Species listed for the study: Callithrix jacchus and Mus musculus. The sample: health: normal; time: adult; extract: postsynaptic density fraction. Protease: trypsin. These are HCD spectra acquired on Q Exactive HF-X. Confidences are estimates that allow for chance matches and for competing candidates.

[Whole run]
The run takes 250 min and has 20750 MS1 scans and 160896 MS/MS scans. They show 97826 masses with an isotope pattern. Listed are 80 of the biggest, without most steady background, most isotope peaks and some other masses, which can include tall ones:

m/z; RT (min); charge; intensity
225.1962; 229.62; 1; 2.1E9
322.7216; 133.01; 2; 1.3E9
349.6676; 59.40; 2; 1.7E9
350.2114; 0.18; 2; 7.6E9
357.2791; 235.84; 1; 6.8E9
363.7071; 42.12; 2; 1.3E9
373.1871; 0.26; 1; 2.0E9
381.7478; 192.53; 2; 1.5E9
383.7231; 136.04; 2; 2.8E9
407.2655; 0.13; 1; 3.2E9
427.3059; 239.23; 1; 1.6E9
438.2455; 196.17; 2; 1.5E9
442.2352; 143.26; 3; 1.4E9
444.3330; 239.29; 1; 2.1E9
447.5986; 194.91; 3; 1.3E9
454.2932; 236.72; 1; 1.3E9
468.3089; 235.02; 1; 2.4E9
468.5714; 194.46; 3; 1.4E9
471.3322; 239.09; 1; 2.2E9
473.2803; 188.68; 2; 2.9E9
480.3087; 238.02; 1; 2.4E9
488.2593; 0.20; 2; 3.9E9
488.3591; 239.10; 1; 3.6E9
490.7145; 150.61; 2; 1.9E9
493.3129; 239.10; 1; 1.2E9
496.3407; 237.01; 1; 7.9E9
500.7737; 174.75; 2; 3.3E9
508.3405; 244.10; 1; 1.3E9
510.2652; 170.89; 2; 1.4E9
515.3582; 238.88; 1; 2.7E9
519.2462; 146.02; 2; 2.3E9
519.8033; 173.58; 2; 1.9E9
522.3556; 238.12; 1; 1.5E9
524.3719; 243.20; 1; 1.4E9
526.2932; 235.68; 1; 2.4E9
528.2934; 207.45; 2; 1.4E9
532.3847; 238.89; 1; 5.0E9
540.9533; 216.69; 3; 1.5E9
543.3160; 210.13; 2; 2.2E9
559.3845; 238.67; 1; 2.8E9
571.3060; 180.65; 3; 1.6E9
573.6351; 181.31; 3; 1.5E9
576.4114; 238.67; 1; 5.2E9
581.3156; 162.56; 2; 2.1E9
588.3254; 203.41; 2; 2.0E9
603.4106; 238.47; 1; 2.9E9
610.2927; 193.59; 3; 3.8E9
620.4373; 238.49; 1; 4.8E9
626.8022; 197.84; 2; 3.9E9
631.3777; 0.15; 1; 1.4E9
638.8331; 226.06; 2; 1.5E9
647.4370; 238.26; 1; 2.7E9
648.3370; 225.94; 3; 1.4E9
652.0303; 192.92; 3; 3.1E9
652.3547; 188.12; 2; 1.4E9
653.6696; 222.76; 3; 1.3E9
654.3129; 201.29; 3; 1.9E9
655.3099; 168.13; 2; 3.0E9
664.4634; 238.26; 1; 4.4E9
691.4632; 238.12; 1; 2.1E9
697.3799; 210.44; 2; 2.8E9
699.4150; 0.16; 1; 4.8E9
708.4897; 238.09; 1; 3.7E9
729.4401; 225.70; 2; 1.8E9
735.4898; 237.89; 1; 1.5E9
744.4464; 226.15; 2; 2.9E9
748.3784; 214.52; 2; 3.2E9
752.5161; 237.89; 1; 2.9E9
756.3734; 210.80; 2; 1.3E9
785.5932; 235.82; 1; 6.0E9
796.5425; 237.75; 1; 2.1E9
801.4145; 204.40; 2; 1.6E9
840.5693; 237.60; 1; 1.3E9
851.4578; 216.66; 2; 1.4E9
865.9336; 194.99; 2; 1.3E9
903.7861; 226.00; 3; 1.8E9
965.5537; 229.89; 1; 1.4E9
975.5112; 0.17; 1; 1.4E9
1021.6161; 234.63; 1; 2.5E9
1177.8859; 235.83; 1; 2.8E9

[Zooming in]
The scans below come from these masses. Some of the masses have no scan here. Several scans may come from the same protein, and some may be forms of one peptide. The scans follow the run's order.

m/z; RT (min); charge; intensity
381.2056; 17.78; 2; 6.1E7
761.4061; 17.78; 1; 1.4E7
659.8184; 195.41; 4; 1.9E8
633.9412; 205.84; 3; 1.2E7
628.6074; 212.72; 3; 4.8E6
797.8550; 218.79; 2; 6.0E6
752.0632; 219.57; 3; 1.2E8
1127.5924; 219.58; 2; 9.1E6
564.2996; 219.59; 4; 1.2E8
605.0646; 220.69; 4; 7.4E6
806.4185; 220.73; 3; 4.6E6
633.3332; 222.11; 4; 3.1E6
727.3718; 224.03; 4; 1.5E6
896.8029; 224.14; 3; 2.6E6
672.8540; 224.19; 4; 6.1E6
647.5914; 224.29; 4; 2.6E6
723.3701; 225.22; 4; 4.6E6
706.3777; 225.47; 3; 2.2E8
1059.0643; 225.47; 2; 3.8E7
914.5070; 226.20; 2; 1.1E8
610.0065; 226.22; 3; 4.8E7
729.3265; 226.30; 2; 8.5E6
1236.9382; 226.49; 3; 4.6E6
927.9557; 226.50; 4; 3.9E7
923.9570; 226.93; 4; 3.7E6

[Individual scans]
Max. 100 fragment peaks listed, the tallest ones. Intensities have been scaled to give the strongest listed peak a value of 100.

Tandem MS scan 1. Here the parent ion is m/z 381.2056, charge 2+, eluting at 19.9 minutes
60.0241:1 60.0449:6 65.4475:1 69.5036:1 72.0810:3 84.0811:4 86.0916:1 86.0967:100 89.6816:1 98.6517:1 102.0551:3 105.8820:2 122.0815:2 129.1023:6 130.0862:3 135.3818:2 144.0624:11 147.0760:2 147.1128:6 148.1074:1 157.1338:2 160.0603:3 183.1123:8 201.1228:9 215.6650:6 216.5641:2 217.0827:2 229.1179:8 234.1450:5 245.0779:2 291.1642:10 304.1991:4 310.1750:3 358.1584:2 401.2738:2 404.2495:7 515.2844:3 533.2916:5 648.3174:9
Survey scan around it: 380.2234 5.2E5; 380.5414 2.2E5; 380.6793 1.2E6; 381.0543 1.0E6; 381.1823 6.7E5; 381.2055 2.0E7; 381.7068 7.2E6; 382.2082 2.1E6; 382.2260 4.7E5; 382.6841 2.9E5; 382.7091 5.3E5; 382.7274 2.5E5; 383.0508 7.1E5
Interpretation: LDELGSK
Match probability: 99%
Alternative assignments: none
From: Claudin (CLDN11, F6Y431)
Peak identities:
ion	m/z
Imm-S	60.04
Imm-K-NH3	84.08
Imm-L/I	86.10
Imm-E	102.06
y_1-H2O	129.10
y_1-NH3	130.09
y_1	147.11
a_2	201.12
DE-CO internal	217.08
b_2	229.12
y_2	234.15
DE internal	245.08
y_3	291.16
b_3	358.16
y_4	404.25
y_5-H2O	515.28
y_5	533.29
y_6	648.32

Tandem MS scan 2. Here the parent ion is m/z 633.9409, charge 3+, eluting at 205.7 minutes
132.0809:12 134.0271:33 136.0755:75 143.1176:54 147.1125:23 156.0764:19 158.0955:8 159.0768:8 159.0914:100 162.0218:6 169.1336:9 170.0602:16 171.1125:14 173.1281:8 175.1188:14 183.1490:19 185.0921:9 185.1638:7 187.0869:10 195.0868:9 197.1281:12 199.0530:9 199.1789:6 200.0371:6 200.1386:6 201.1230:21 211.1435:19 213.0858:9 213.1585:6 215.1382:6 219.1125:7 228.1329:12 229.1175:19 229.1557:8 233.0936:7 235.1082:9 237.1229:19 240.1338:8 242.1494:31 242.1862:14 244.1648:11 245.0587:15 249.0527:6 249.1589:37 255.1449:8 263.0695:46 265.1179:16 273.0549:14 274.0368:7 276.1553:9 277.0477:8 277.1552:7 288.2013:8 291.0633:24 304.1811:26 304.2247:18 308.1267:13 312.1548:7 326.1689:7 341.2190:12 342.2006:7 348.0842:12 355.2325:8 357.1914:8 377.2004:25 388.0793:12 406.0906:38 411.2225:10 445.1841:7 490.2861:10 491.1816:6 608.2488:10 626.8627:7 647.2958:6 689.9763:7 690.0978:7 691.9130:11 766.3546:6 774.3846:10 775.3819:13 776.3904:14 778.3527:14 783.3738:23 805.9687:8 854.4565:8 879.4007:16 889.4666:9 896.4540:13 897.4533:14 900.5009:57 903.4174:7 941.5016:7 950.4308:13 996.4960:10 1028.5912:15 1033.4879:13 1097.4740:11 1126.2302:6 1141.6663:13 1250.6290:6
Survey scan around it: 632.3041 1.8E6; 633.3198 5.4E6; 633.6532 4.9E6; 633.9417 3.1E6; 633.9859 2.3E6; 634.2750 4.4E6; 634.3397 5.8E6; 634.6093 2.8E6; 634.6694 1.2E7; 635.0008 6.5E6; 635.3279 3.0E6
Interpretation: GLWADC[+58.0055]VM[+15.9949]ATGLYHC[+58.0055]K
Match probability: 98%
Alternative assignments: none
From: Claudin (CLDN11, F6Y431)
Peak identities:
ion	m/z
Imm-Y	136.08
a_2	143.12
y_1	147.11
Imm-W	159.09
b_2	171.11
y_2	308.13
ADC[+58.0055] internal	348.08
b_3	357.19
y_3	445.18
y_4	608.25
y_6	778.35
y_7	879.40
y_8	950.43
y_9	1097.47

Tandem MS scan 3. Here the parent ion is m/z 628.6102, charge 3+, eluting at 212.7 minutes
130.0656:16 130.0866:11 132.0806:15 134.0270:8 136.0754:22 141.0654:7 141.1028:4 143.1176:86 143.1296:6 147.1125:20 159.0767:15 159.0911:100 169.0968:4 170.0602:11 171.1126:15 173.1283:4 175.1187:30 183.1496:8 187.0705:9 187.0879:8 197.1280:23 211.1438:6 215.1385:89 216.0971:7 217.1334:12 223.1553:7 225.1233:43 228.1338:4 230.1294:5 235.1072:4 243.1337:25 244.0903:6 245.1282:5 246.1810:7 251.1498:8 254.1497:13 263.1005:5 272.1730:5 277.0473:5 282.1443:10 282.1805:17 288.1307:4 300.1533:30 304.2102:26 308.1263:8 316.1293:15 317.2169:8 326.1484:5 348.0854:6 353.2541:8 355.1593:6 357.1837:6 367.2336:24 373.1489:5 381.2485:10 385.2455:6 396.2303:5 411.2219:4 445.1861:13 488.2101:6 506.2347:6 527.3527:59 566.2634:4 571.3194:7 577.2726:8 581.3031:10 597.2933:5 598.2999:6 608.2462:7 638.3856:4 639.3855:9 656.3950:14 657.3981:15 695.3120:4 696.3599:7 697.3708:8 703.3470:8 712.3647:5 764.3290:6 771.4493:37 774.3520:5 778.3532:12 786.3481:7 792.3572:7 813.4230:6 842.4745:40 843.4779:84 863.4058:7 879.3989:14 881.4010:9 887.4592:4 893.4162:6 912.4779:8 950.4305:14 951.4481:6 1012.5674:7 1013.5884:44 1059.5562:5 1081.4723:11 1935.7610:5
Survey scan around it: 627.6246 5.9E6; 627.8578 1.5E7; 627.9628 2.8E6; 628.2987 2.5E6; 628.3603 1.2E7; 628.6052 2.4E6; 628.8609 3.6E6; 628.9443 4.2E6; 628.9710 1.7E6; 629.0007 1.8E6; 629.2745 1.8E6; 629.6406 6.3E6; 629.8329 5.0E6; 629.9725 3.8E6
Against scan 2, the neutral mass is about 15.99 Da lighter. Shared peaks include that scan's b_2, y_1, y_2, y_3, y_4, y_6, y_7 and y_8. Moved by the same mass: scan 2's y_9 to 1081.47.
Interpretation: GLWADC[+58.0055]VMATGLYHC[+58.0055]K
Match probability: 99%
Alternative assignments: none
From: Claudin (CLDN11, F6Y431)
Peak identities:
ion	m/z
y_1-NH3	130.09
Imm-Y	136.08
a_2	143.12
y_1	147.11
Imm-W	159.09
b_2	171.11
y_2	308.13
ADC[+58.0055] internal	348.09
WAD internal	373.15
y_3	445.19
y_4	608.25
y_6	778.35
y_7	879.40
y_8	950.43
y_9	1081.47

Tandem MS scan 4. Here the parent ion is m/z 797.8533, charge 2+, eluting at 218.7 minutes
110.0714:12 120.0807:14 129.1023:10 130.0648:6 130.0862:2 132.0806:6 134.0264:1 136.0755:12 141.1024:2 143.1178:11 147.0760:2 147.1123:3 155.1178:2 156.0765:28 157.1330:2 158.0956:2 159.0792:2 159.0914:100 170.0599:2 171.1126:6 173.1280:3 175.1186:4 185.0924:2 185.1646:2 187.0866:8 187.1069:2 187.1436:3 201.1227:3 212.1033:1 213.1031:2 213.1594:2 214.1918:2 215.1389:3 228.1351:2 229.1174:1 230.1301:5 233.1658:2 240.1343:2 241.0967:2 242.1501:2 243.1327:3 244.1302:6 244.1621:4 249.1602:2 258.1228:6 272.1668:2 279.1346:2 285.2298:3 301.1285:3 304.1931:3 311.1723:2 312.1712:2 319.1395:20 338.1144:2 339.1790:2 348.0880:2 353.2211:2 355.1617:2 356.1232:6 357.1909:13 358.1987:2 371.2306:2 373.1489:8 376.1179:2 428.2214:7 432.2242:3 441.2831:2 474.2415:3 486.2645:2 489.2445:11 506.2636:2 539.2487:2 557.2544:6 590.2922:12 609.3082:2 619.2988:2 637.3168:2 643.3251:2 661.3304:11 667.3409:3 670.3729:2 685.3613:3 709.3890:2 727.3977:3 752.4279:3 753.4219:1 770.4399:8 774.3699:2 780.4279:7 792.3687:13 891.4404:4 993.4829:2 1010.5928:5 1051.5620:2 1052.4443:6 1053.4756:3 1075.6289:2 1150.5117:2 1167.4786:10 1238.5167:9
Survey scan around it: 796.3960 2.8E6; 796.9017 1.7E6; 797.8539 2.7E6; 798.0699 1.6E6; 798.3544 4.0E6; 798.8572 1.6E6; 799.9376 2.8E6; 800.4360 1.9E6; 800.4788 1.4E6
Against scan 3, the neutral mass is about 289.12 Da lighter. Shared peaks include that scan's b_2. Shifted by that mass: that scan's y_6 to 489.24 (y_4 here), y_7 to 590.29 (y_5 here), y_9 to 792.37 (y_7 here).
Interpretation: GLWADC[+58.0055]VMATGLYH
Match probability: 99%
Alternative assignments: none
From: Claudin (CLDN11, F6Y431)
Peak identities:
ion	m/z
Imm-H	110.07
Imm-Y	136.08
a_2	143.12
y_1	156.08
Imm-W	159.09
b_2	171.11
WA-CO internal	230.13
WA internal	258.12
y_2-H2O	301.13
y_2	319.14
b_3-H2O	339.18
ADC[+58.0055] internal	348.09
b_3	357.19
WAD internal	373.15
DC[+58.0055]V internal	376.12
y_3	432.22
y_4	489.24
y_5	590.29
y_6-H2O	643.33
y_6	661.33
y_7	792.37
y_8	891.44
y_9	1052.44
y_10	1167.48
y_11	1238.52

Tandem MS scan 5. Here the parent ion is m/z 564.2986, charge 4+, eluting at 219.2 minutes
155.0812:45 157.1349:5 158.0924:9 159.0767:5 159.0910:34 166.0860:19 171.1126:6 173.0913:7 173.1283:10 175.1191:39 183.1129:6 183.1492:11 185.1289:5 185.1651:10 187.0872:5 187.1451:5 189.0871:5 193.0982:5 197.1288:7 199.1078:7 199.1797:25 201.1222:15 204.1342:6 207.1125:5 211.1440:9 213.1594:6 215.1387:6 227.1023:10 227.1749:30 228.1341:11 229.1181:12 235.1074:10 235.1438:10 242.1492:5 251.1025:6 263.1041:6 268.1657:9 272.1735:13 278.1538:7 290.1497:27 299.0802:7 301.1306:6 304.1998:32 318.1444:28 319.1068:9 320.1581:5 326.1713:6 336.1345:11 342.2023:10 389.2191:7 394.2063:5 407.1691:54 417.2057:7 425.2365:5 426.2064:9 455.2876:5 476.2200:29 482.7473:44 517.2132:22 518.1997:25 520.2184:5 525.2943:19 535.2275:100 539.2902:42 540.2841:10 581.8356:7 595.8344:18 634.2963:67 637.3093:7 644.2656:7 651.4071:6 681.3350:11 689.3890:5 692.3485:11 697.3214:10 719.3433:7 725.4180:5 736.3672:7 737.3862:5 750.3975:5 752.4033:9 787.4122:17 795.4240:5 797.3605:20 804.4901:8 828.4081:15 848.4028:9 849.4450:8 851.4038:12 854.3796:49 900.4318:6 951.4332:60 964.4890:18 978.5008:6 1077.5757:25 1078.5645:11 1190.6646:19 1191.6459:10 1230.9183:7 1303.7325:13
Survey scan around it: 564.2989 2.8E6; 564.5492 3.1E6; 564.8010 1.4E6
Interpretation: HC[+58.0055]KPLVDILILPGYVQAC[+58.0055]R
Match probability: 99%
Alternative assignments: none
From: Claudin (CLDN11, F6Y431)
Peak identities:
ion	m/z
PG internal	155.08
y_1-NH3	158.09
y_1	175.12
PL-CO internal	183.15
LV-CO internal	185.17
IL-CO internal	199.18
DI-CO internal	201.12
PL internal	211.14
LV internal	213.16
IL internal	227.17
VQ internal	228.13
DI internal	229.12
LPG internal	268.17
b_2	299.08
PGY internal	318.14
y_2-NH3	319.11
GYV internal	320.16
y_2	336.13
DIL internal	342.20
y_3	407.17
b_7-H2O(2+)	417.21
PLVD internal	425.24
b_7(2+)	426.21
DILI internal	455.29
y_8(2+)	476.22
b_8(2+)	482.75
y_4-NH3	518.20
y_4	535.23
b_9(2+)	539.29
b_10(2+)	595.83
y_5	634.30
b_5	637.31
PLVDIL internal	651.41
b_6-NH3	719.34
y_6	797.36
b_7	851.40
y_7	854.38
y_8	951.43
b_8	964.49
b_9	1077.58
b_10	1190.66
b_11	1303.73

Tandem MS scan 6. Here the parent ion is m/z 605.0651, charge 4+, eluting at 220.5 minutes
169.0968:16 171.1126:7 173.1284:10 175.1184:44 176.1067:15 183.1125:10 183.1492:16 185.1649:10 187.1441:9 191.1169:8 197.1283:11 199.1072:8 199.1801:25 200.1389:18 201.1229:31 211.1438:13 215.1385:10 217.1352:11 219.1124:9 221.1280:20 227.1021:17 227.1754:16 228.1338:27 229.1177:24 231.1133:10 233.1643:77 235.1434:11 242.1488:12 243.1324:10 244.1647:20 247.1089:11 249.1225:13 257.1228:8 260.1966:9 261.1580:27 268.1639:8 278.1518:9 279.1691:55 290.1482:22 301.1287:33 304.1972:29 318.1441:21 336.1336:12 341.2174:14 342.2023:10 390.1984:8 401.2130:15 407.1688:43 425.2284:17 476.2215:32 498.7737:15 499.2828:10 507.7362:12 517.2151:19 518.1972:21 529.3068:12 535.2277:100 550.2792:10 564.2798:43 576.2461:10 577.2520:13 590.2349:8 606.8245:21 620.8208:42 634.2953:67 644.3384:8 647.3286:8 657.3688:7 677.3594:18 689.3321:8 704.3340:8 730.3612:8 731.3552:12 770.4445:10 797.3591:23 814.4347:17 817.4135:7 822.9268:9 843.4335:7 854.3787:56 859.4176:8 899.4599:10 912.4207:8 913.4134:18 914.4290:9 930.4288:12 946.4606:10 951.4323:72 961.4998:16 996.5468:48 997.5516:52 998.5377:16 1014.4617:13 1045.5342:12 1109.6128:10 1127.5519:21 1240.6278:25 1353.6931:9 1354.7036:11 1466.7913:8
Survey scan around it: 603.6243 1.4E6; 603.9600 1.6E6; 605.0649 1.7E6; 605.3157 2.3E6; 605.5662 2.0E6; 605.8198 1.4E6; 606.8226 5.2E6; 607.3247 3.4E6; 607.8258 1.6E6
Relative to scan 5, this peptide measures about 163.07 Da heavier. Shared peaks include scan 5's y_2, y_3, y_4, y_5, y_6, y_7, y_8 and y_8(2+). Shifted by that mass, divided by the ion's charge: scan 5's b_7 to 1014.46 (b_8 here), b_7(2+) to 507.74 (b_8(2+) here), b_8 to 1127.55 (b_9 here), b_8(2+) to 564.28 (b_9(2+) here), b_9 to 1240.63 (b_10 here).
Interpretation: YHC[+58.0055]KPLVDILILPGYVQAC[+58.0055]R
Match probability: 99%
Alternative assignments: none
From: Claudin (CLDN11, F6Y431)
Peak identities:
ion	m/z
y_1	175.12
LPG internal	268.16
b_2	301.13
PGY internal	318.14
y_2	336.13
DIL internal	342.20
y_3	407.17
y_8(2+)	476.22
b_8(2+)	507.74
y_4-H2O	517.22
y_4-NH3	518.20
y_4	535.23
b_9(2+)	564.28
b_4	590.23
b_10(2+)	620.82
y_5	634.30
b_11(2+)	677.36
y_6	797.36
y_7	854.38
y_8	951.43
b_8	1014.46
b_9	1127.55
b_10	1240.63
b_12	1466.79

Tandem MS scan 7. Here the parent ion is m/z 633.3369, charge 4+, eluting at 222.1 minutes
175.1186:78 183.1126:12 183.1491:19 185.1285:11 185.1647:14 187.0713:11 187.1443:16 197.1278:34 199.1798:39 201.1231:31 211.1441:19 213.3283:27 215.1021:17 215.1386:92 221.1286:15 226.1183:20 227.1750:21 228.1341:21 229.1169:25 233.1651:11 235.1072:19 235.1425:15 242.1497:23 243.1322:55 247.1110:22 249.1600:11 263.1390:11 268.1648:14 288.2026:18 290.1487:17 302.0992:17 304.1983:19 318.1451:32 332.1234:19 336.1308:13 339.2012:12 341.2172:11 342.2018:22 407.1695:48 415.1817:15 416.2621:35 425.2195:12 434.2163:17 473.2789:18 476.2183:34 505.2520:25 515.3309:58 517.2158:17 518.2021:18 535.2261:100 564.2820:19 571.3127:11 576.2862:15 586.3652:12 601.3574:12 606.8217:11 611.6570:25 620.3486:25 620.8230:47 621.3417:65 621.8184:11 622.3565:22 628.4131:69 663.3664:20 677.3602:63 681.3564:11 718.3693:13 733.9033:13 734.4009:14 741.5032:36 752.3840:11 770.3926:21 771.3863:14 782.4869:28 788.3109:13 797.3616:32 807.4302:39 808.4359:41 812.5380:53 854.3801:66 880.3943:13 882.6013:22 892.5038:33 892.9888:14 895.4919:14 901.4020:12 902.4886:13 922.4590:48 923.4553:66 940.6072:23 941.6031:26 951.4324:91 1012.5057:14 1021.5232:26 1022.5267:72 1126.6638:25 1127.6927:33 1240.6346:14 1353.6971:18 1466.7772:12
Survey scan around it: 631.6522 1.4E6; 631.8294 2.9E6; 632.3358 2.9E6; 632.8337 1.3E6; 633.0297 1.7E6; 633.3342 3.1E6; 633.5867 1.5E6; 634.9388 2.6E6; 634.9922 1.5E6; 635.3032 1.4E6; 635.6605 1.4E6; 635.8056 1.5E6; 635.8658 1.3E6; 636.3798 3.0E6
Compared with scan 6, the neutral mass is about 113.09 Da heavier. The peaks in common include that scan's y_1, y_2, y_3, y_4, y_6, y_7, y_8 and y_8(2+). Moved by the same mass, divided by the ion's charge: scan 6's b_8(2+) to 564.28 (b_9(2+) here), b_9 to 1240.63 (b_10 here), b_9(2+) to 620.82 (b_10(2+) here), b_10 to 1353.70 (b_11 here), b_10(2+) to 677.36 (b_11(2+) here).
Interpretation: LYHC[+58.0055]KPLVDILILPGYVQAC[+58.0055]R
Match probability: 99%
Alternative assignments: none
From: Claudin (CLDN11, F6Y431)
Peak identities:
ion	m/z
y_1	175.12
a_2	249.16
LPG internal	268.16
PGY internal	318.15
y_2	336.13
DIL internal	342.20
y_3	407.17
y_8(2+)	476.22
y_4-H2O	517.22
y_4-NH3	518.20
y_4	535.23
b_9(2+)	564.28
b_10(2+)	620.82
b_11(2+)	677.36
b_12(2+)	733.90
b_12(2+)+i	734.40
y_6	797.36
y_7	854.38
y_8	951.43
b_10	1240.63
b_11	1353.70

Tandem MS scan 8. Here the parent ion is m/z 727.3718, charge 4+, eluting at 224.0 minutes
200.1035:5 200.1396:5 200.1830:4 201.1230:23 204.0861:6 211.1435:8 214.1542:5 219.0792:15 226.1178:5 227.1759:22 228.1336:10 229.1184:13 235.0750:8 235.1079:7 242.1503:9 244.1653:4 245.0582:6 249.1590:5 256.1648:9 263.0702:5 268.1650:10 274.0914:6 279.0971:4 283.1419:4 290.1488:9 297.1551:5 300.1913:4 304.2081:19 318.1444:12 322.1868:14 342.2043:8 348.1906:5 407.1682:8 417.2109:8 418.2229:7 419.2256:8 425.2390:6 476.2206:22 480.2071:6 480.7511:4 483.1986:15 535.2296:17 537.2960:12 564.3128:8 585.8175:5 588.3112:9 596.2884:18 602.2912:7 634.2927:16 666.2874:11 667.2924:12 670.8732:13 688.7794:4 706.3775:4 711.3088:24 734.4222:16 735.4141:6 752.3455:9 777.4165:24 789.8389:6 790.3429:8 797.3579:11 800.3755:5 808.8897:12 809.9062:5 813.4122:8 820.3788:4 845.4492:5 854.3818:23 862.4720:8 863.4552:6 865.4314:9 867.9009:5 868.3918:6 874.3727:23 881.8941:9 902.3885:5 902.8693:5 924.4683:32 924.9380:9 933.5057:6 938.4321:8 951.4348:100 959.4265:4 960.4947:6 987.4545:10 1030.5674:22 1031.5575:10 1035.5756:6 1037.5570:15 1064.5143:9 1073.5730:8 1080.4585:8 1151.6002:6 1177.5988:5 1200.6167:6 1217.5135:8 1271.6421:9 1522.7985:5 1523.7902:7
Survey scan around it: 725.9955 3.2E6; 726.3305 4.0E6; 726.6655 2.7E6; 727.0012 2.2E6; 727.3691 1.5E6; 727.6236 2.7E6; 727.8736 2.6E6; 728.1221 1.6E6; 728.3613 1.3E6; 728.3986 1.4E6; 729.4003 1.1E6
Compared with scan 7, this peptide measures about 376.14 Da heavier. Shared peaks include that scan's y_3, y_4, y_6, y_7, y_8 and y_8(2+). Shifted by that mass, divided by the ion's charge: that scan's b_9(2+) to 752.35 (b_13(2+) here), b_10(2+) to 808.89 (b_14(2+) here), b_11(2+) to 865.43 (b_15(2+) here).
Interpretation: M[+15.9949]ATGLYHC[+58.0055]KPLVDILILPGYVQAC[+58.0055]R
Match probability: 99%
Alternative assignments: none
From: Claudin (CLDN11, F6Y431)
Peak identities:
ion	m/z
y_3(2+)	204.09
b_2	219.08
LPG internal	268.17
PGY internal	318.14
y_3	407.17
PGYV internal	417.21
PLVD internal	425.24
y_8(2+)	476.22
y_4	535.23
y_5	634.29
y_18(3+)	706.38
b_13(2+)	752.35
b_7	790.34
y_6	797.36
b_14-NH3(2+)	800.38
b_14(2+)	808.89
y_7	854.38
b_15(2+)	865.43
y_8	951.43
y_9	1064.51
y_10	1177.60
y_20-NH3(2+)	1200.62

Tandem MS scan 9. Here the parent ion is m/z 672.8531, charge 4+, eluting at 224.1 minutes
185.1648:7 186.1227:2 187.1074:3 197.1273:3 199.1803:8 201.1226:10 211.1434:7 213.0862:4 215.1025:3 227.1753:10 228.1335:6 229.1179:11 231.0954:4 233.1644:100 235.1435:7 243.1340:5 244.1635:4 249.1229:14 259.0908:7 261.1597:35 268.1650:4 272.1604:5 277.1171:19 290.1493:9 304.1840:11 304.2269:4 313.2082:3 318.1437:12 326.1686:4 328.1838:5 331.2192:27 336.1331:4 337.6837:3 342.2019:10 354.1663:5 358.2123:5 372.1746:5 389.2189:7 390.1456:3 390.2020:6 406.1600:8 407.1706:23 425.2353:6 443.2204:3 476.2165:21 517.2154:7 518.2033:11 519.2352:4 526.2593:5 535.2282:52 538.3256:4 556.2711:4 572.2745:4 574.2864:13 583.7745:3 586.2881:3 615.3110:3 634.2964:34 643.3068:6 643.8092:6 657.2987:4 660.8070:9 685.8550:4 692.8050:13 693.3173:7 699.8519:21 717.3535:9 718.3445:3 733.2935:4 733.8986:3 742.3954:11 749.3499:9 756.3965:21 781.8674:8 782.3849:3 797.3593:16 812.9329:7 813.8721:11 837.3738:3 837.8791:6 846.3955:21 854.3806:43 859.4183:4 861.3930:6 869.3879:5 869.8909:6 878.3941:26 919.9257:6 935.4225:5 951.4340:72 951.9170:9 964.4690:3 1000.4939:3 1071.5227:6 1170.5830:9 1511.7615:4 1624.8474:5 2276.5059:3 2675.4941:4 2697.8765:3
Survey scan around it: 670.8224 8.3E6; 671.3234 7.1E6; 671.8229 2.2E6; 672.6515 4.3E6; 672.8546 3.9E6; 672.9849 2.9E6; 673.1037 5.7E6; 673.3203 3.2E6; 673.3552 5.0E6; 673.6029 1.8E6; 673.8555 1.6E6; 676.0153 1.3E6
Against scan 7, this peptide measures about 158.06 Da heavier. Shared peaks include that scan's y_2, y_3, y_4, y_6, y_7, y_8 and y_8(2+). Moved by the same mass, divided by the ion's charge: scan 7's b_9(2+) to 643.31 (b_11(2+) here), b_10(2+) to 699.85 (b_12(2+) here), b_11(2+) to 756.40 (b_13(2+) here), b_12(2+) to 812.93 (b_14(2+) here).
Interpretation: TGLYHC[+58.0055]KPLVDILILPGYVQAC[+58.0055]R
Match probability: 99%
Alternative assignments: none
From: Claudin (CLDN11, F6Y431)
Peak identities:
ion	m/z
a_3	244.16
LPG internal	268.17
b_3	272.16
PGY internal	318.14
LVD internal	328.18
y_2	336.13
DIL internal	342.20
y_3-NH3	390.15
y_3	407.17
PLVD internal	425.24
y_8(2+)	476.22
y_4-H2O	517.22
y_4-NH3	518.20
y_4	535.23
b_5	572.27
y_5	634.30
b_11(2+)	643.31
b_11(2+)+i	643.81
b_12(2+)	699.85
b_6	733.29
b_13(2+)	756.40
y_6	797.36
b_14(2+)	812.93
y_7	854.38
b_7	861.39
y_8	951.43
b_9	1071.52
b_10	1170.58
b_14	1624.85

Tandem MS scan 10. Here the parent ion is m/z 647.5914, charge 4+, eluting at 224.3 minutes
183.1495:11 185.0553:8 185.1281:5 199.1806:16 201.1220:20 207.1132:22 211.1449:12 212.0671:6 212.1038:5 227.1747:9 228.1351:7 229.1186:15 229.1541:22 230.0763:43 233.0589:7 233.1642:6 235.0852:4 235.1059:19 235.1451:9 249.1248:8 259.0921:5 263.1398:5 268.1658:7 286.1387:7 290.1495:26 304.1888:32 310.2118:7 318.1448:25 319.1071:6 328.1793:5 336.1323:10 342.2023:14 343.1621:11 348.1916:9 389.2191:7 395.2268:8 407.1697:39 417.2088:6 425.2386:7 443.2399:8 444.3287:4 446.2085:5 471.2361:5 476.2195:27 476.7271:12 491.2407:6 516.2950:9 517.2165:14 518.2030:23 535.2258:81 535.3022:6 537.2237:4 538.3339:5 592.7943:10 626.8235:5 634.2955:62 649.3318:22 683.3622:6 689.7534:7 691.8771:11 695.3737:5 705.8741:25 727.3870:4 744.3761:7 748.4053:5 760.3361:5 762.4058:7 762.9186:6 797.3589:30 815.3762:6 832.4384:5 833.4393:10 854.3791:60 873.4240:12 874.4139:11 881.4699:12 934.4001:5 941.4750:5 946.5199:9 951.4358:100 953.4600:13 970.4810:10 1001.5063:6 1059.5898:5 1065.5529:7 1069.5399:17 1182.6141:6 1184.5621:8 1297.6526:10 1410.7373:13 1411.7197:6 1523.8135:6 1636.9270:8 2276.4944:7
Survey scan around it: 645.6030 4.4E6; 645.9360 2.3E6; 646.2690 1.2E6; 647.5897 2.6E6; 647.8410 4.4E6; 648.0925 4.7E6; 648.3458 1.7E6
Against scan 7, the neutral mass is about 57.02 Da heavier. Recurring here: that scan's y_2, y_3, y_4, y_6, y_7, y_8 and y_8(2+). Shifted by that mass, divided by the ion's charge: scan 7's b_9(2+) to 592.79 (b_10(2+) here), b_10 to 1297.65 (b_11 here), b_10(2+) to 649.33 (b_11(2+) here), b_11 to 1410.74 (b_12 here), b_11(2+) to 705.87 (b_12(2+) here).
Interpretation: GLYHC[+58.0055]KPLVDILILPGYVQAC[+58.0055]R
Match probability: 99%
Alternative assignments: none
From: Claudin (CLDN11, F6Y431)
Peak identities:
ion	m/z
PL-CO internal	183.15
IL-CO internal	199.18
DI-CO internal	201.12
PL internal	211.14
IL internal	227.17
VQ internal	228.14
DI internal	229.12
AC[+58.0055] internal	233.06
YV-CO internal	235.15
YV internal	263.14
LPG internal	268.17
PLV internal	310.21
PGY internal	318.14
y_2-NH3	319.11
y_2	336.13
DIL internal	342.20
y_3	407.17
PGYV internal	417.21
PLVD internal	425.24
a_4	443.24
b_4	471.24
y_8(2+)	476.22
y_4-H2O	517.22
y_4-NH3	518.20
y_4	535.23
b_10(2+)	592.79
y_5	634.30
b_11(2+)	649.33
b_12(2+)	705.87
b_6	760.34
b_13(2+)	762.41
y_6	797.36
y_7	854.38
y_8-NH3	934.40
y_8	951.44
b_8-NH3	953.46
b_8	970.48
b_9	1069.54
b_10	1184.56
b_11	1297.65
b_12	1410.74
b_13	1523.81
b_14	1636.93

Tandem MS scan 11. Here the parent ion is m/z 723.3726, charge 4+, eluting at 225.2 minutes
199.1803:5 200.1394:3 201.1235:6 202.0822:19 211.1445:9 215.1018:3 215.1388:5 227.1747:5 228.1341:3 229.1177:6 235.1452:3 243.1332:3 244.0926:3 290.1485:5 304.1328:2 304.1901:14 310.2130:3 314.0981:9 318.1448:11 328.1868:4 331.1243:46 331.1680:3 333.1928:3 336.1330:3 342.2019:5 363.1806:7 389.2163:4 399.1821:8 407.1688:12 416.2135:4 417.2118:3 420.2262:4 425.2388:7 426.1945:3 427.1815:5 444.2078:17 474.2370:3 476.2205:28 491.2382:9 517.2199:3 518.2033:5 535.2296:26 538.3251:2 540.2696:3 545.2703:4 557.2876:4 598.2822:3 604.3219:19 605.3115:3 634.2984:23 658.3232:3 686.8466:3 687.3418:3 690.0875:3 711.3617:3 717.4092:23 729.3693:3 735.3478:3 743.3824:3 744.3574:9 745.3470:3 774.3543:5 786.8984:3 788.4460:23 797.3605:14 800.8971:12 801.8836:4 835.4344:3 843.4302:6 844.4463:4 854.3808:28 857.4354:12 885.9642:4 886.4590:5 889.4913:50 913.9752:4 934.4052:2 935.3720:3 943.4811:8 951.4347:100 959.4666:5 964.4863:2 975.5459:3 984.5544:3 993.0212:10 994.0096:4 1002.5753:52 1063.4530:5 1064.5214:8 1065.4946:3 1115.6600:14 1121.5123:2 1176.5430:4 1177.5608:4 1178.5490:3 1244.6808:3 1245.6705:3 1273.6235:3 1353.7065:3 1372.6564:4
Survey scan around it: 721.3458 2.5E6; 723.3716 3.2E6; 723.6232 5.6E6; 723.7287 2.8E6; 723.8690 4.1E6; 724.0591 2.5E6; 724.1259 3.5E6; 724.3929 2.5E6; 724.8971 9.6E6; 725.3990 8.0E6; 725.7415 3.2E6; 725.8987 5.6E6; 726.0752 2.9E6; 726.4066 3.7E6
Against scan 8, the neutral mass is about 16.00 Da lighter. The peaks in common include that scan's y_3, y_4, y_5, y_6, y_7, y_8, y_8(2+) and y_9. Moved by the same mass, divided by the ion's charge: scan 8's b_7 to 774.35, b_13(2+) to 744.36, b_14(2+) to 800.90, b_15(2+) to 857.44.
Interpretation: MATGLYHC[+58.0055]KPLVDILILPGYVQAC[+58.0055]R
Match probability: 99%
Alternative assignments: none
From: Claudin (CLDN11, F6Y431)
Peak identities:
ion	m/z
b_3	304.13
PLV internal	310.21
PGY internal	318.14
LVD internal	328.19
y_2	336.13
DIL internal	342.20
y_6(2+)	399.18
y_3	407.17
PGYV internal	417.21
PLVD internal	425.24
b_5	474.24
y_8(2+)	476.22
y_4-H2O	517.22
y_4-NH3	518.20
y_4	535.23
PLVDI internal	538.33
PGYVQ internal	545.27
y_5	634.30
b_12(2+)	686.85
b_13-H2O(2+)	735.35
b_13(2+)	744.36
b_7	774.35
y_6	797.36
b_14(2+)	800.90
y_7	854.38
b_15(2+)	857.44
b_16(2+)	913.98
y_8-NH3	934.41
b_8	935.37
y_8	951.43
b_9	1063.45
y_9	1064.52
b_11	1273.62
b_12	1372.66

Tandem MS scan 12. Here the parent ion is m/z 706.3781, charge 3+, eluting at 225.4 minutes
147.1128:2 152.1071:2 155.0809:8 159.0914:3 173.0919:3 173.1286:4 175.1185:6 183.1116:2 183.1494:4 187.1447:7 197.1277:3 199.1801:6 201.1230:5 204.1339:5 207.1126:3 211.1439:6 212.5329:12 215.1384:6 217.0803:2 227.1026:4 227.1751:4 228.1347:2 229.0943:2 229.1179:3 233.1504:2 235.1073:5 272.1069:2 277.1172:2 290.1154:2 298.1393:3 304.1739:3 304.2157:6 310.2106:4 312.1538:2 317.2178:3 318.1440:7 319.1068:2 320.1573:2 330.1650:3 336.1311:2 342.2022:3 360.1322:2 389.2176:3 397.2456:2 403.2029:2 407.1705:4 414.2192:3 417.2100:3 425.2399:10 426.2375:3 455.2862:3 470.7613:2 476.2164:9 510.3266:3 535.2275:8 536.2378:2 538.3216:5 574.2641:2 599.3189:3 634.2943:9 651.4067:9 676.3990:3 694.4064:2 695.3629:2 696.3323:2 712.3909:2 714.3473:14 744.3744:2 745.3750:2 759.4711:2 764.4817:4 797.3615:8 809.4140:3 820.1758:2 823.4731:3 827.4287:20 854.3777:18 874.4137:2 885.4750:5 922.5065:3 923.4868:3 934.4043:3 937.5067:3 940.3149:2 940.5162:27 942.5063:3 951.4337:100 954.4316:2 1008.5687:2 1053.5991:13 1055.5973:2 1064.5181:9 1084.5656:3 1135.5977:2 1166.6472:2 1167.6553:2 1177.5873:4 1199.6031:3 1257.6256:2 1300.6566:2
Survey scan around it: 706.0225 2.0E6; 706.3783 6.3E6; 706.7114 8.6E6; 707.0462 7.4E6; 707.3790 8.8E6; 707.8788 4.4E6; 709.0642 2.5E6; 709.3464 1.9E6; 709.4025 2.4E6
Relative to scan 5, the neutral mass is about 137.05 Da lighter. The peaks in common include that scan's y_2, y_3, y_4, y_5, y_6, y_7, y_8 and y_8(2+). Shifted by that mass, divided by the ion's charge: that scan's b_7 to 714.35 (b_6 here), b_8 to 827.43 (b_7 here), b_8(2+) to 414.22 (b_7(2+) here), b_9 to 940.52 (b_8 here), b_9(2+) to 470.76 (b_8(2+) here).
Interpretation: C[+58.0055]KPLVDILILPGYVQAC[+58.0055]R
Match probability: 99%
Alternative assignments: none
From: Claudin (CLDN11, F6Y431)
Peak identities:
ion	m/z
PG internal	155.08
y_1	175.12
PL-CO internal	183.15
IL-CO internal	199.18
DI-CO internal	201.12
PL internal	211.14
IL internal	227.18
VQ internal	228.13
DI internal	229.12
b_2-H2O	272.11
b_2	290.12
PLV internal	310.21
PGY internal	318.14
y_2-NH3	319.11
GYV internal	320.16
y_2	336.13
DIL internal	342.20
y_3	407.17
b_7(2+)	414.22
PGYV internal	417.21
PLVD internal	425.24
DILI internal	455.29
b_8(2+)	470.76
y_8(2+)	476.22
y_4	535.23
PLVDI internal	538.32
b_5	599.32
y_5	634.29
PLVDIL internal	651.41
b_6-H2O	696.33
b_6	714.35
y_6	797.36
b_7-H2O	809.41
b_7	827.43
y_7	854.38
b_8-H2O	922.51
b_8-NH3	923.49
y_8-NH3	934.40
b_8	940.52
y_8	951.43
b_9	1053.60
y_9	1064.52
y_10	1177.59

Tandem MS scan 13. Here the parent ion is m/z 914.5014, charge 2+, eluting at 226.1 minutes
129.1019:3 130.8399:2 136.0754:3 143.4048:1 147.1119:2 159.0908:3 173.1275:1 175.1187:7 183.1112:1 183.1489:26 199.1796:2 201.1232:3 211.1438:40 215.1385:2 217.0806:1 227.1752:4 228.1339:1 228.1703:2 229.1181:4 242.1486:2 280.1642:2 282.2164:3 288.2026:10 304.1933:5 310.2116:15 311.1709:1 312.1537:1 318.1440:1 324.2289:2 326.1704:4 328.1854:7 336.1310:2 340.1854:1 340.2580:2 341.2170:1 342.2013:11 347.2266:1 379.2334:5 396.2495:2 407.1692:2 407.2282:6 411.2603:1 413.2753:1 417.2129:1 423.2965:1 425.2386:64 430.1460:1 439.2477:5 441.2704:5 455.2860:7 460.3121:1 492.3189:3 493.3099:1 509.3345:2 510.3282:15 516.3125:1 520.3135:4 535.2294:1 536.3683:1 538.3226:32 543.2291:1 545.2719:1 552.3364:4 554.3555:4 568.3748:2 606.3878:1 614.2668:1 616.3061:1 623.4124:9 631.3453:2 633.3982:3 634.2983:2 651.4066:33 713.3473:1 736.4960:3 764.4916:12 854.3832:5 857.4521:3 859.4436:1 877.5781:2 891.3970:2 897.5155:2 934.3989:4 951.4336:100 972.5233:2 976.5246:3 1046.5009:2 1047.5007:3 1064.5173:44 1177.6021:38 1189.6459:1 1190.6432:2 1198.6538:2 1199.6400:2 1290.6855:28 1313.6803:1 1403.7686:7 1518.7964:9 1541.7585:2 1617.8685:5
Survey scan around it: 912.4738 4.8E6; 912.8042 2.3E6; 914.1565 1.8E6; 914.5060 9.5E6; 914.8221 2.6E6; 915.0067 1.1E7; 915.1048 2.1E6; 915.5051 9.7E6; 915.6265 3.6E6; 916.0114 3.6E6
Relative to scan 12, the neutral mass is about 289.12 Da lighter. Recurring here: that scan's y_2, y_3, y_4, y_5, y_7, y_8, y_9 and y_10. Moved by the same mass: scan 12's b_8 to 651.41 (b_6 here), b_9 to 764.49 (b_7 here).
Interpretation: PLVDILILPGYVQAC[+58.0055]R
Match probability: 99%
Alternative assignments: none
From: Claudin (CLDN11, F6Y431)
Peak identities:
ion	m/z
Imm-Y	136.08
y_1	175.12
a_2	183.15
IL-CO internal	199.18
DI-CO internal	201.12
b_2	211.14
IL internal	227.18
VQ internal	228.13
DI internal	229.12
a_3	282.22
b_3	310.21
PGY internal	318.14
ILP internal	324.23
LVD internal	328.19
y_2	336.13
ILI internal	340.26
DIL internal	342.20
y_3	407.17
b_4-H2O	407.23
PGYV internal	417.21
b_4	425.24
LVDI internal	441.27
DILI internal	455.29
a_5	510.33
b_5-H2O	520.31
y_4	535.23
b_5	538.32
PGYVQ internal	545.27
PGYVQA internal	616.31
a_6	623.41
b_6-H2O	633.40
y_5	634.30
b_6	651.41
a_7	736.50
b_7	764.49
y_7	854.38
b_8	877.58
y_8-NH3	934.40
y_8	951.43
y_9-NH3	1047.50
y_9	1064.52
y_10	1177.60
y_11	1290.69
y_12	1403.77
y_13	1518.80
y_14	1617.87

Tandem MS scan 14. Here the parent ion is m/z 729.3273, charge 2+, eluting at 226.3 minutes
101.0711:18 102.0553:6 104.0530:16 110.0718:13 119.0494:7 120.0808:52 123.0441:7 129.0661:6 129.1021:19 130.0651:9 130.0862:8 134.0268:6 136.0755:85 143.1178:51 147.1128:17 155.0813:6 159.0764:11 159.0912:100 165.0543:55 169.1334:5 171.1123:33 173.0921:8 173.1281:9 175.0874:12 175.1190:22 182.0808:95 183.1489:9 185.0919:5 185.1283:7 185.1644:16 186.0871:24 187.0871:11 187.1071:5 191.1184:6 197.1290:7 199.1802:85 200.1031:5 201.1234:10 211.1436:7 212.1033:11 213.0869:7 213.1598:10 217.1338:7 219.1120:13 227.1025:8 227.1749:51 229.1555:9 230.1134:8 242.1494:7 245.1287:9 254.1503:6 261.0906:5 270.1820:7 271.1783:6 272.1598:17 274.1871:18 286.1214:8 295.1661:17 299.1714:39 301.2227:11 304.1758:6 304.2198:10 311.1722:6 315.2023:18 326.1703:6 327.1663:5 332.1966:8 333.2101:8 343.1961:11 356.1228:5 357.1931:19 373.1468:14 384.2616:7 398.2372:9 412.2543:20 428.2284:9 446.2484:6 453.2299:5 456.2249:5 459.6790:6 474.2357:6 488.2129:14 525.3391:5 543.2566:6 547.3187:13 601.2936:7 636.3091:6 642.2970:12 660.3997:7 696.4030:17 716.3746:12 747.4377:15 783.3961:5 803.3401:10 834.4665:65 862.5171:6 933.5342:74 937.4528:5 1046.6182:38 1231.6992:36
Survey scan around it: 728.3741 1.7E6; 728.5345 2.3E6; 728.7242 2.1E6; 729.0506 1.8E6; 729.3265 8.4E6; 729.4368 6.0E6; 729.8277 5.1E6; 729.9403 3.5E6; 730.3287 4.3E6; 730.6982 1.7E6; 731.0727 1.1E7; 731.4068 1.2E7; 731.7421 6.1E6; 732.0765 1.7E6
Relative to scan 4, the neutral mass is about 137.05 Da lighter. The peaks in common include that scan's b_2 and b_3. Moved by the same mass: scan 4's y_2 to 182.08 (y_1 here), y_3 to 295.17 (y_2 here), y_5 to 453.23 (y_4 here).
Interpretation: GLWADC[+58.0055]VMATGLY
Match probability: 90%
Alternative assignments: none
From: Claudin (CLDN11, F6Y431)
Peak identities:
ion	m/z
Imm-M	104.05
Imm-Y	136.08
a_2	143.12
Imm-W	159.09
b_2	171.11
y_1	182.08
ATG-H2O internal	212.10
ATG internal	230.11
TGL-H2O internal	254.15
TGL internal	272.16
y_2	295.17
ATGL internal	343.20
b_3	357.19
b_4	428.23
y_4	453.23
b_5	543.26
b_7	803.34

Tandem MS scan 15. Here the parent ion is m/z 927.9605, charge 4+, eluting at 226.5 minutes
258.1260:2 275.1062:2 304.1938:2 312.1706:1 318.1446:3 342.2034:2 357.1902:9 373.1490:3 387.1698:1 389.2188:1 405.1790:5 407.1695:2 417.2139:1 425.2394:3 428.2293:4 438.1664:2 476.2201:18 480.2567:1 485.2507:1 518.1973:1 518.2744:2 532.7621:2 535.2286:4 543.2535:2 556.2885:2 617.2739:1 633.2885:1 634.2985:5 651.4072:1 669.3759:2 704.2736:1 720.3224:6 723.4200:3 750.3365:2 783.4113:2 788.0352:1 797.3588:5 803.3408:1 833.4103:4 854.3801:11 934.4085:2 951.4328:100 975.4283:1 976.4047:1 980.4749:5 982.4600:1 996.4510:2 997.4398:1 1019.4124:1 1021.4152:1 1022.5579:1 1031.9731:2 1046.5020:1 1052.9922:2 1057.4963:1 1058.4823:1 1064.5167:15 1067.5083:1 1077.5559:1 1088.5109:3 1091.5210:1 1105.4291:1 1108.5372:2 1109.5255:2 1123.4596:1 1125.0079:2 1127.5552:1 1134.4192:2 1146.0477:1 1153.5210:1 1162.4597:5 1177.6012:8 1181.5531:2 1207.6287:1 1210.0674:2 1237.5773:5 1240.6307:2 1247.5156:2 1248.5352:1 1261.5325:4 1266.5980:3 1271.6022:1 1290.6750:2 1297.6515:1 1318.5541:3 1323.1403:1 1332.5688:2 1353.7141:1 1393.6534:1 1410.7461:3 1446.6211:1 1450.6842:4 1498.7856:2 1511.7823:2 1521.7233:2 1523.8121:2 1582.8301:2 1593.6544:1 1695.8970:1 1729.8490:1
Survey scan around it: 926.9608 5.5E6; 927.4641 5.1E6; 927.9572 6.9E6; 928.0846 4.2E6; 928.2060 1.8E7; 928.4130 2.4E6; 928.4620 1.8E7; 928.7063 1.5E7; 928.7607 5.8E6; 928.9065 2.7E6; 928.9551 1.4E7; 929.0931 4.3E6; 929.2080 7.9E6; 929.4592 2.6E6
Relative to scan 8, the neutral mass is about 802.35 Da heavier. The peaks in common include scan 8's y_4, y_5, y_6, y_7, y_8, y_8(2+), y_9 and y_10. Moved by the same mass, divided by the ion's charge: scan 8's b_2 to 1021.42 (b_9 here), b_13(2+) to 1153.52 (b_20(2+) here), b_14(2+) to 1210.07 (b_21(2+) here), b_15(2+) to 1266.60 (b_22(2+) here).
Interpretation: GLWADC[+58.0055]VM[+15.9949]ATGLYHC[+58.0055]KPLVDILILPGYVQAC[+58.0055]R
Match probability: 90%
Alternative assignments: none
From: Claudin (CLDN11, F6Y431)
Peak identities:
ion	m/z
VM[+15.9949]A internal	318.14
DIL internal	342.20
b_3	357.19
WAD internal	373.15
C[+58.0055]KP internal	387.17
y_3	407.17
PGYV internal	417.21
PLVD internal	425.24
b_4	428.23
y_8(2+)	476.22
y_4-NH3	518.20
y_9(2+)	532.76
y_4	535.23
b_5	543.25
y_5-NH3	617.27
y_5	634.30
PLVDIL internal	651.41
b_6	704.27
y_6	797.36
b_7	803.34
y_7	854.38
y_8-NH3	934.41
y_8	951.43
b_9	1021.42
y_9	1064.52
b_20(2+)	1153.52
y_10	1177.60
b_21(2+)	1210.07
b_22(2+)	1266.60
y_11	1290.68
b_23(2+)	1323.14
Another precursor seems to contribute: AIHYALNC[+58.0055]C[+58.0055]GVAGGVEQFISDIC[+58.0055]PK, 3+, precursor 928.09. Ions: y_3 405.18, b_4 485.25, b_5 556.29, y_5 633.29, y_6 720.32, b_7 783.41, y_7 833.41, y_8 980.47, y_9 1108.54, b_10 1162.46, y_10 1237.58, b_11 1261.53, b_12 1332.57, y_13 1450.68, y_14 1521.72

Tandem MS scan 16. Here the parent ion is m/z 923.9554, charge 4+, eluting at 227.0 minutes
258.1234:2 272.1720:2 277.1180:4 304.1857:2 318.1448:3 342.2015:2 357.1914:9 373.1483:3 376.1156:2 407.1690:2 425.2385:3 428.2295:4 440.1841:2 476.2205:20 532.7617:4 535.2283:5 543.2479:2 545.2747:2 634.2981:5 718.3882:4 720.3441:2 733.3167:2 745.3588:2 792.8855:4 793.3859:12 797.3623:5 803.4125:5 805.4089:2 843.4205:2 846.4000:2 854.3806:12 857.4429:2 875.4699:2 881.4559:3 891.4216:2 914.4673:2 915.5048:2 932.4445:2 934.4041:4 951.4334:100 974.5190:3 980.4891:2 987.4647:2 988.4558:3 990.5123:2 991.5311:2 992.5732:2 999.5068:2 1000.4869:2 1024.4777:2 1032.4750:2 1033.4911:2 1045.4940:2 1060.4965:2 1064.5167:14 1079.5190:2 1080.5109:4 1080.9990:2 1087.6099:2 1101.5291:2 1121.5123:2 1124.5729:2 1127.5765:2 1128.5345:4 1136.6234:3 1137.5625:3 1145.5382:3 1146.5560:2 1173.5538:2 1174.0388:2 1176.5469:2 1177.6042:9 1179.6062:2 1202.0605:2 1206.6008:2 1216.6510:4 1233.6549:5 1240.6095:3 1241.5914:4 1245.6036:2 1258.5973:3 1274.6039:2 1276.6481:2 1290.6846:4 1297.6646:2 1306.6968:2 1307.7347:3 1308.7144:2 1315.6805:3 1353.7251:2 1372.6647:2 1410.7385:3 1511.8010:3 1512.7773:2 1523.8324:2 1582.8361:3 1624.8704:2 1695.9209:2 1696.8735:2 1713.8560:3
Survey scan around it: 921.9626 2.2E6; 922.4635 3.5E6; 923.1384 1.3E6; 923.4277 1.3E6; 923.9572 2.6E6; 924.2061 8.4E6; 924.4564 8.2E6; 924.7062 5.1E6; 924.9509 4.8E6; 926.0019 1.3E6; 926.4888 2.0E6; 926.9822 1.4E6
Against scan 15, the neutral mass is about 16.02 Da lighter. Recurring here: scan 15's y_6, y_7, y_8, y_8(2+), y_9, y_9(2+), y_10 and y_11. Moved by the same mass, divided by the ion's charge: scan 15's b_21(2+) to 1202.06, b_22(2+) to 1258.60.
Interpretation: GLWADC[+58.0055]VMATGLYHC[+58.0055]KPLVDILILPGYVQAC[+58.0055]R
Match probability: 90%
Alternative assignments: none
From: Claudin (CLDN11, F6Y431)
Peak identities:
ion	m/z
WA internal	258.12
PGY internal	318.14
DIL internal	342.20
b_3	357.19
WAD internal	373.15
DC[+58.0055]V internal	376.12
y_3	407.17
PLVD internal	425.24
b_4	428.23
y_8(2+)	476.22
y_9(2+)	532.76
y_4	535.23
b_5	543.25
PGYVQ internal	545.27
y_5	634.30
y_6	797.36
y_7	854.38
y_8-NH3	934.40
y_8	951.43
y_9	1064.52
y_19(2+)	1127.58
b_31(3+)	1173.55
y_10	1177.60
b_21(2+)	1202.06
b_22(2+)	1258.60
y_11	1290.68

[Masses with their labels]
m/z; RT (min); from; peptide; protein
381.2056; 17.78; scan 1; LDELGSK; CLDN11
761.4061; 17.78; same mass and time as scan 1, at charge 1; LDELGSK; CLDN11
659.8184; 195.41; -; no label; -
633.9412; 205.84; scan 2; GLWADC[+58.0055]VM[+15.9949]ATGLYHC[+58.0055]K; CLDN11
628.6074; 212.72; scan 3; GLWADC[+58.0055]VMATGLYHC[+58.0055]K; CLDN11
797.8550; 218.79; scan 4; GLWADC[+58.0055]VMATGLYH; CLDN11
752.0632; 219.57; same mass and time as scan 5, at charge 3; HC[+58.0055]KPLVDILILPGYVQAC[+58.0055]R; CLDN11
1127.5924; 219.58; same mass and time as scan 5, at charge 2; HC[+58.0055]KPLVDILILPGYVQAC[+58.0055]R; CLDN11
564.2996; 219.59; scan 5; HC[+58.0055]KPLVDILILPGYVQAC[+58.0055]R; CLDN11
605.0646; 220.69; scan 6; YHC[+58.0055]KPLVDILILPGYVQAC[+58.0055]R; CLDN11
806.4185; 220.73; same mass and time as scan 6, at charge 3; YHC[+58.0055]KPLVDILILPGYVQAC[+58.0055]R; CLDN11
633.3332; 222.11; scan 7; LYHC[+58.0055]KPLVDILILPGYVQAC[+58.0055]R; CLDN11
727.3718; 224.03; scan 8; M[+15.9949]ATGLYHC[+58.0055]KPLVDILILPGYVQAC[+58.0055]R; CLDN11
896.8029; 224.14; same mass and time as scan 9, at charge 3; TGLYHC[+58.0055]KPLVDILILPGYVQAC[+58.0055]R; CLDN11
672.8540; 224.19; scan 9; TGLYHC[+58.0055]KPLVDILILPGYVQAC[+58.0055]R; CLDN11
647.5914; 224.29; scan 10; GLYHC[+58.0055]KPLVDILILPGYVQAC[+58.0055]R; CLDN11
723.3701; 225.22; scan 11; MATGLYHC[+58.0055]KPLVDILILPGYVQAC[+58.0055]R; CLDN11
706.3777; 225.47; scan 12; C[+58.0055]KPLVDILILPGYVQAC[+58.0055]R; CLDN11
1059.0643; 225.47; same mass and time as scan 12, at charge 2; C[+58.0055]KPLVDILILPGYVQAC[+58.0055]R; CLDN11
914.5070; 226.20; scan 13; PLVDILILPGYVQAC[+58.0055]R; CLDN11
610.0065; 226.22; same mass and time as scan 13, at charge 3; PLVDILILPGYVQAC[+58.0055]R; CLDN11
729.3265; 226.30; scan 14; GLWADC[+58.0055]VMATGLY; CLDN11
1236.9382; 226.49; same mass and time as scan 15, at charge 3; GLWADC[+58.0055]VM[+15.9949]ATGLYHC[+58.0055]KPLVDILILPGYVQAC[+58.0055]R; CLDN11
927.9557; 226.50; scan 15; GLWADC[+58.0055]VM[+15.9949]ATGLYHC[+58.0055]KPLVDILILPGYVQAC[+58.0055]R; CLDN11
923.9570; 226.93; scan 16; GLWADC[+58.0055]VMATGLYHC[+58.0055]KPLVDILILPGYVQAC[+58.0055]R; CLDN11

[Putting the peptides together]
- Scans 1, 2, 3, 4, 5, 6, 7, 8, 9, 10, 11, 12, 13, 14, 15 and 16: 13 peptides of Claudin (CLDN11, F6Y431). These scans cover residues 44-82 of its 207 residues.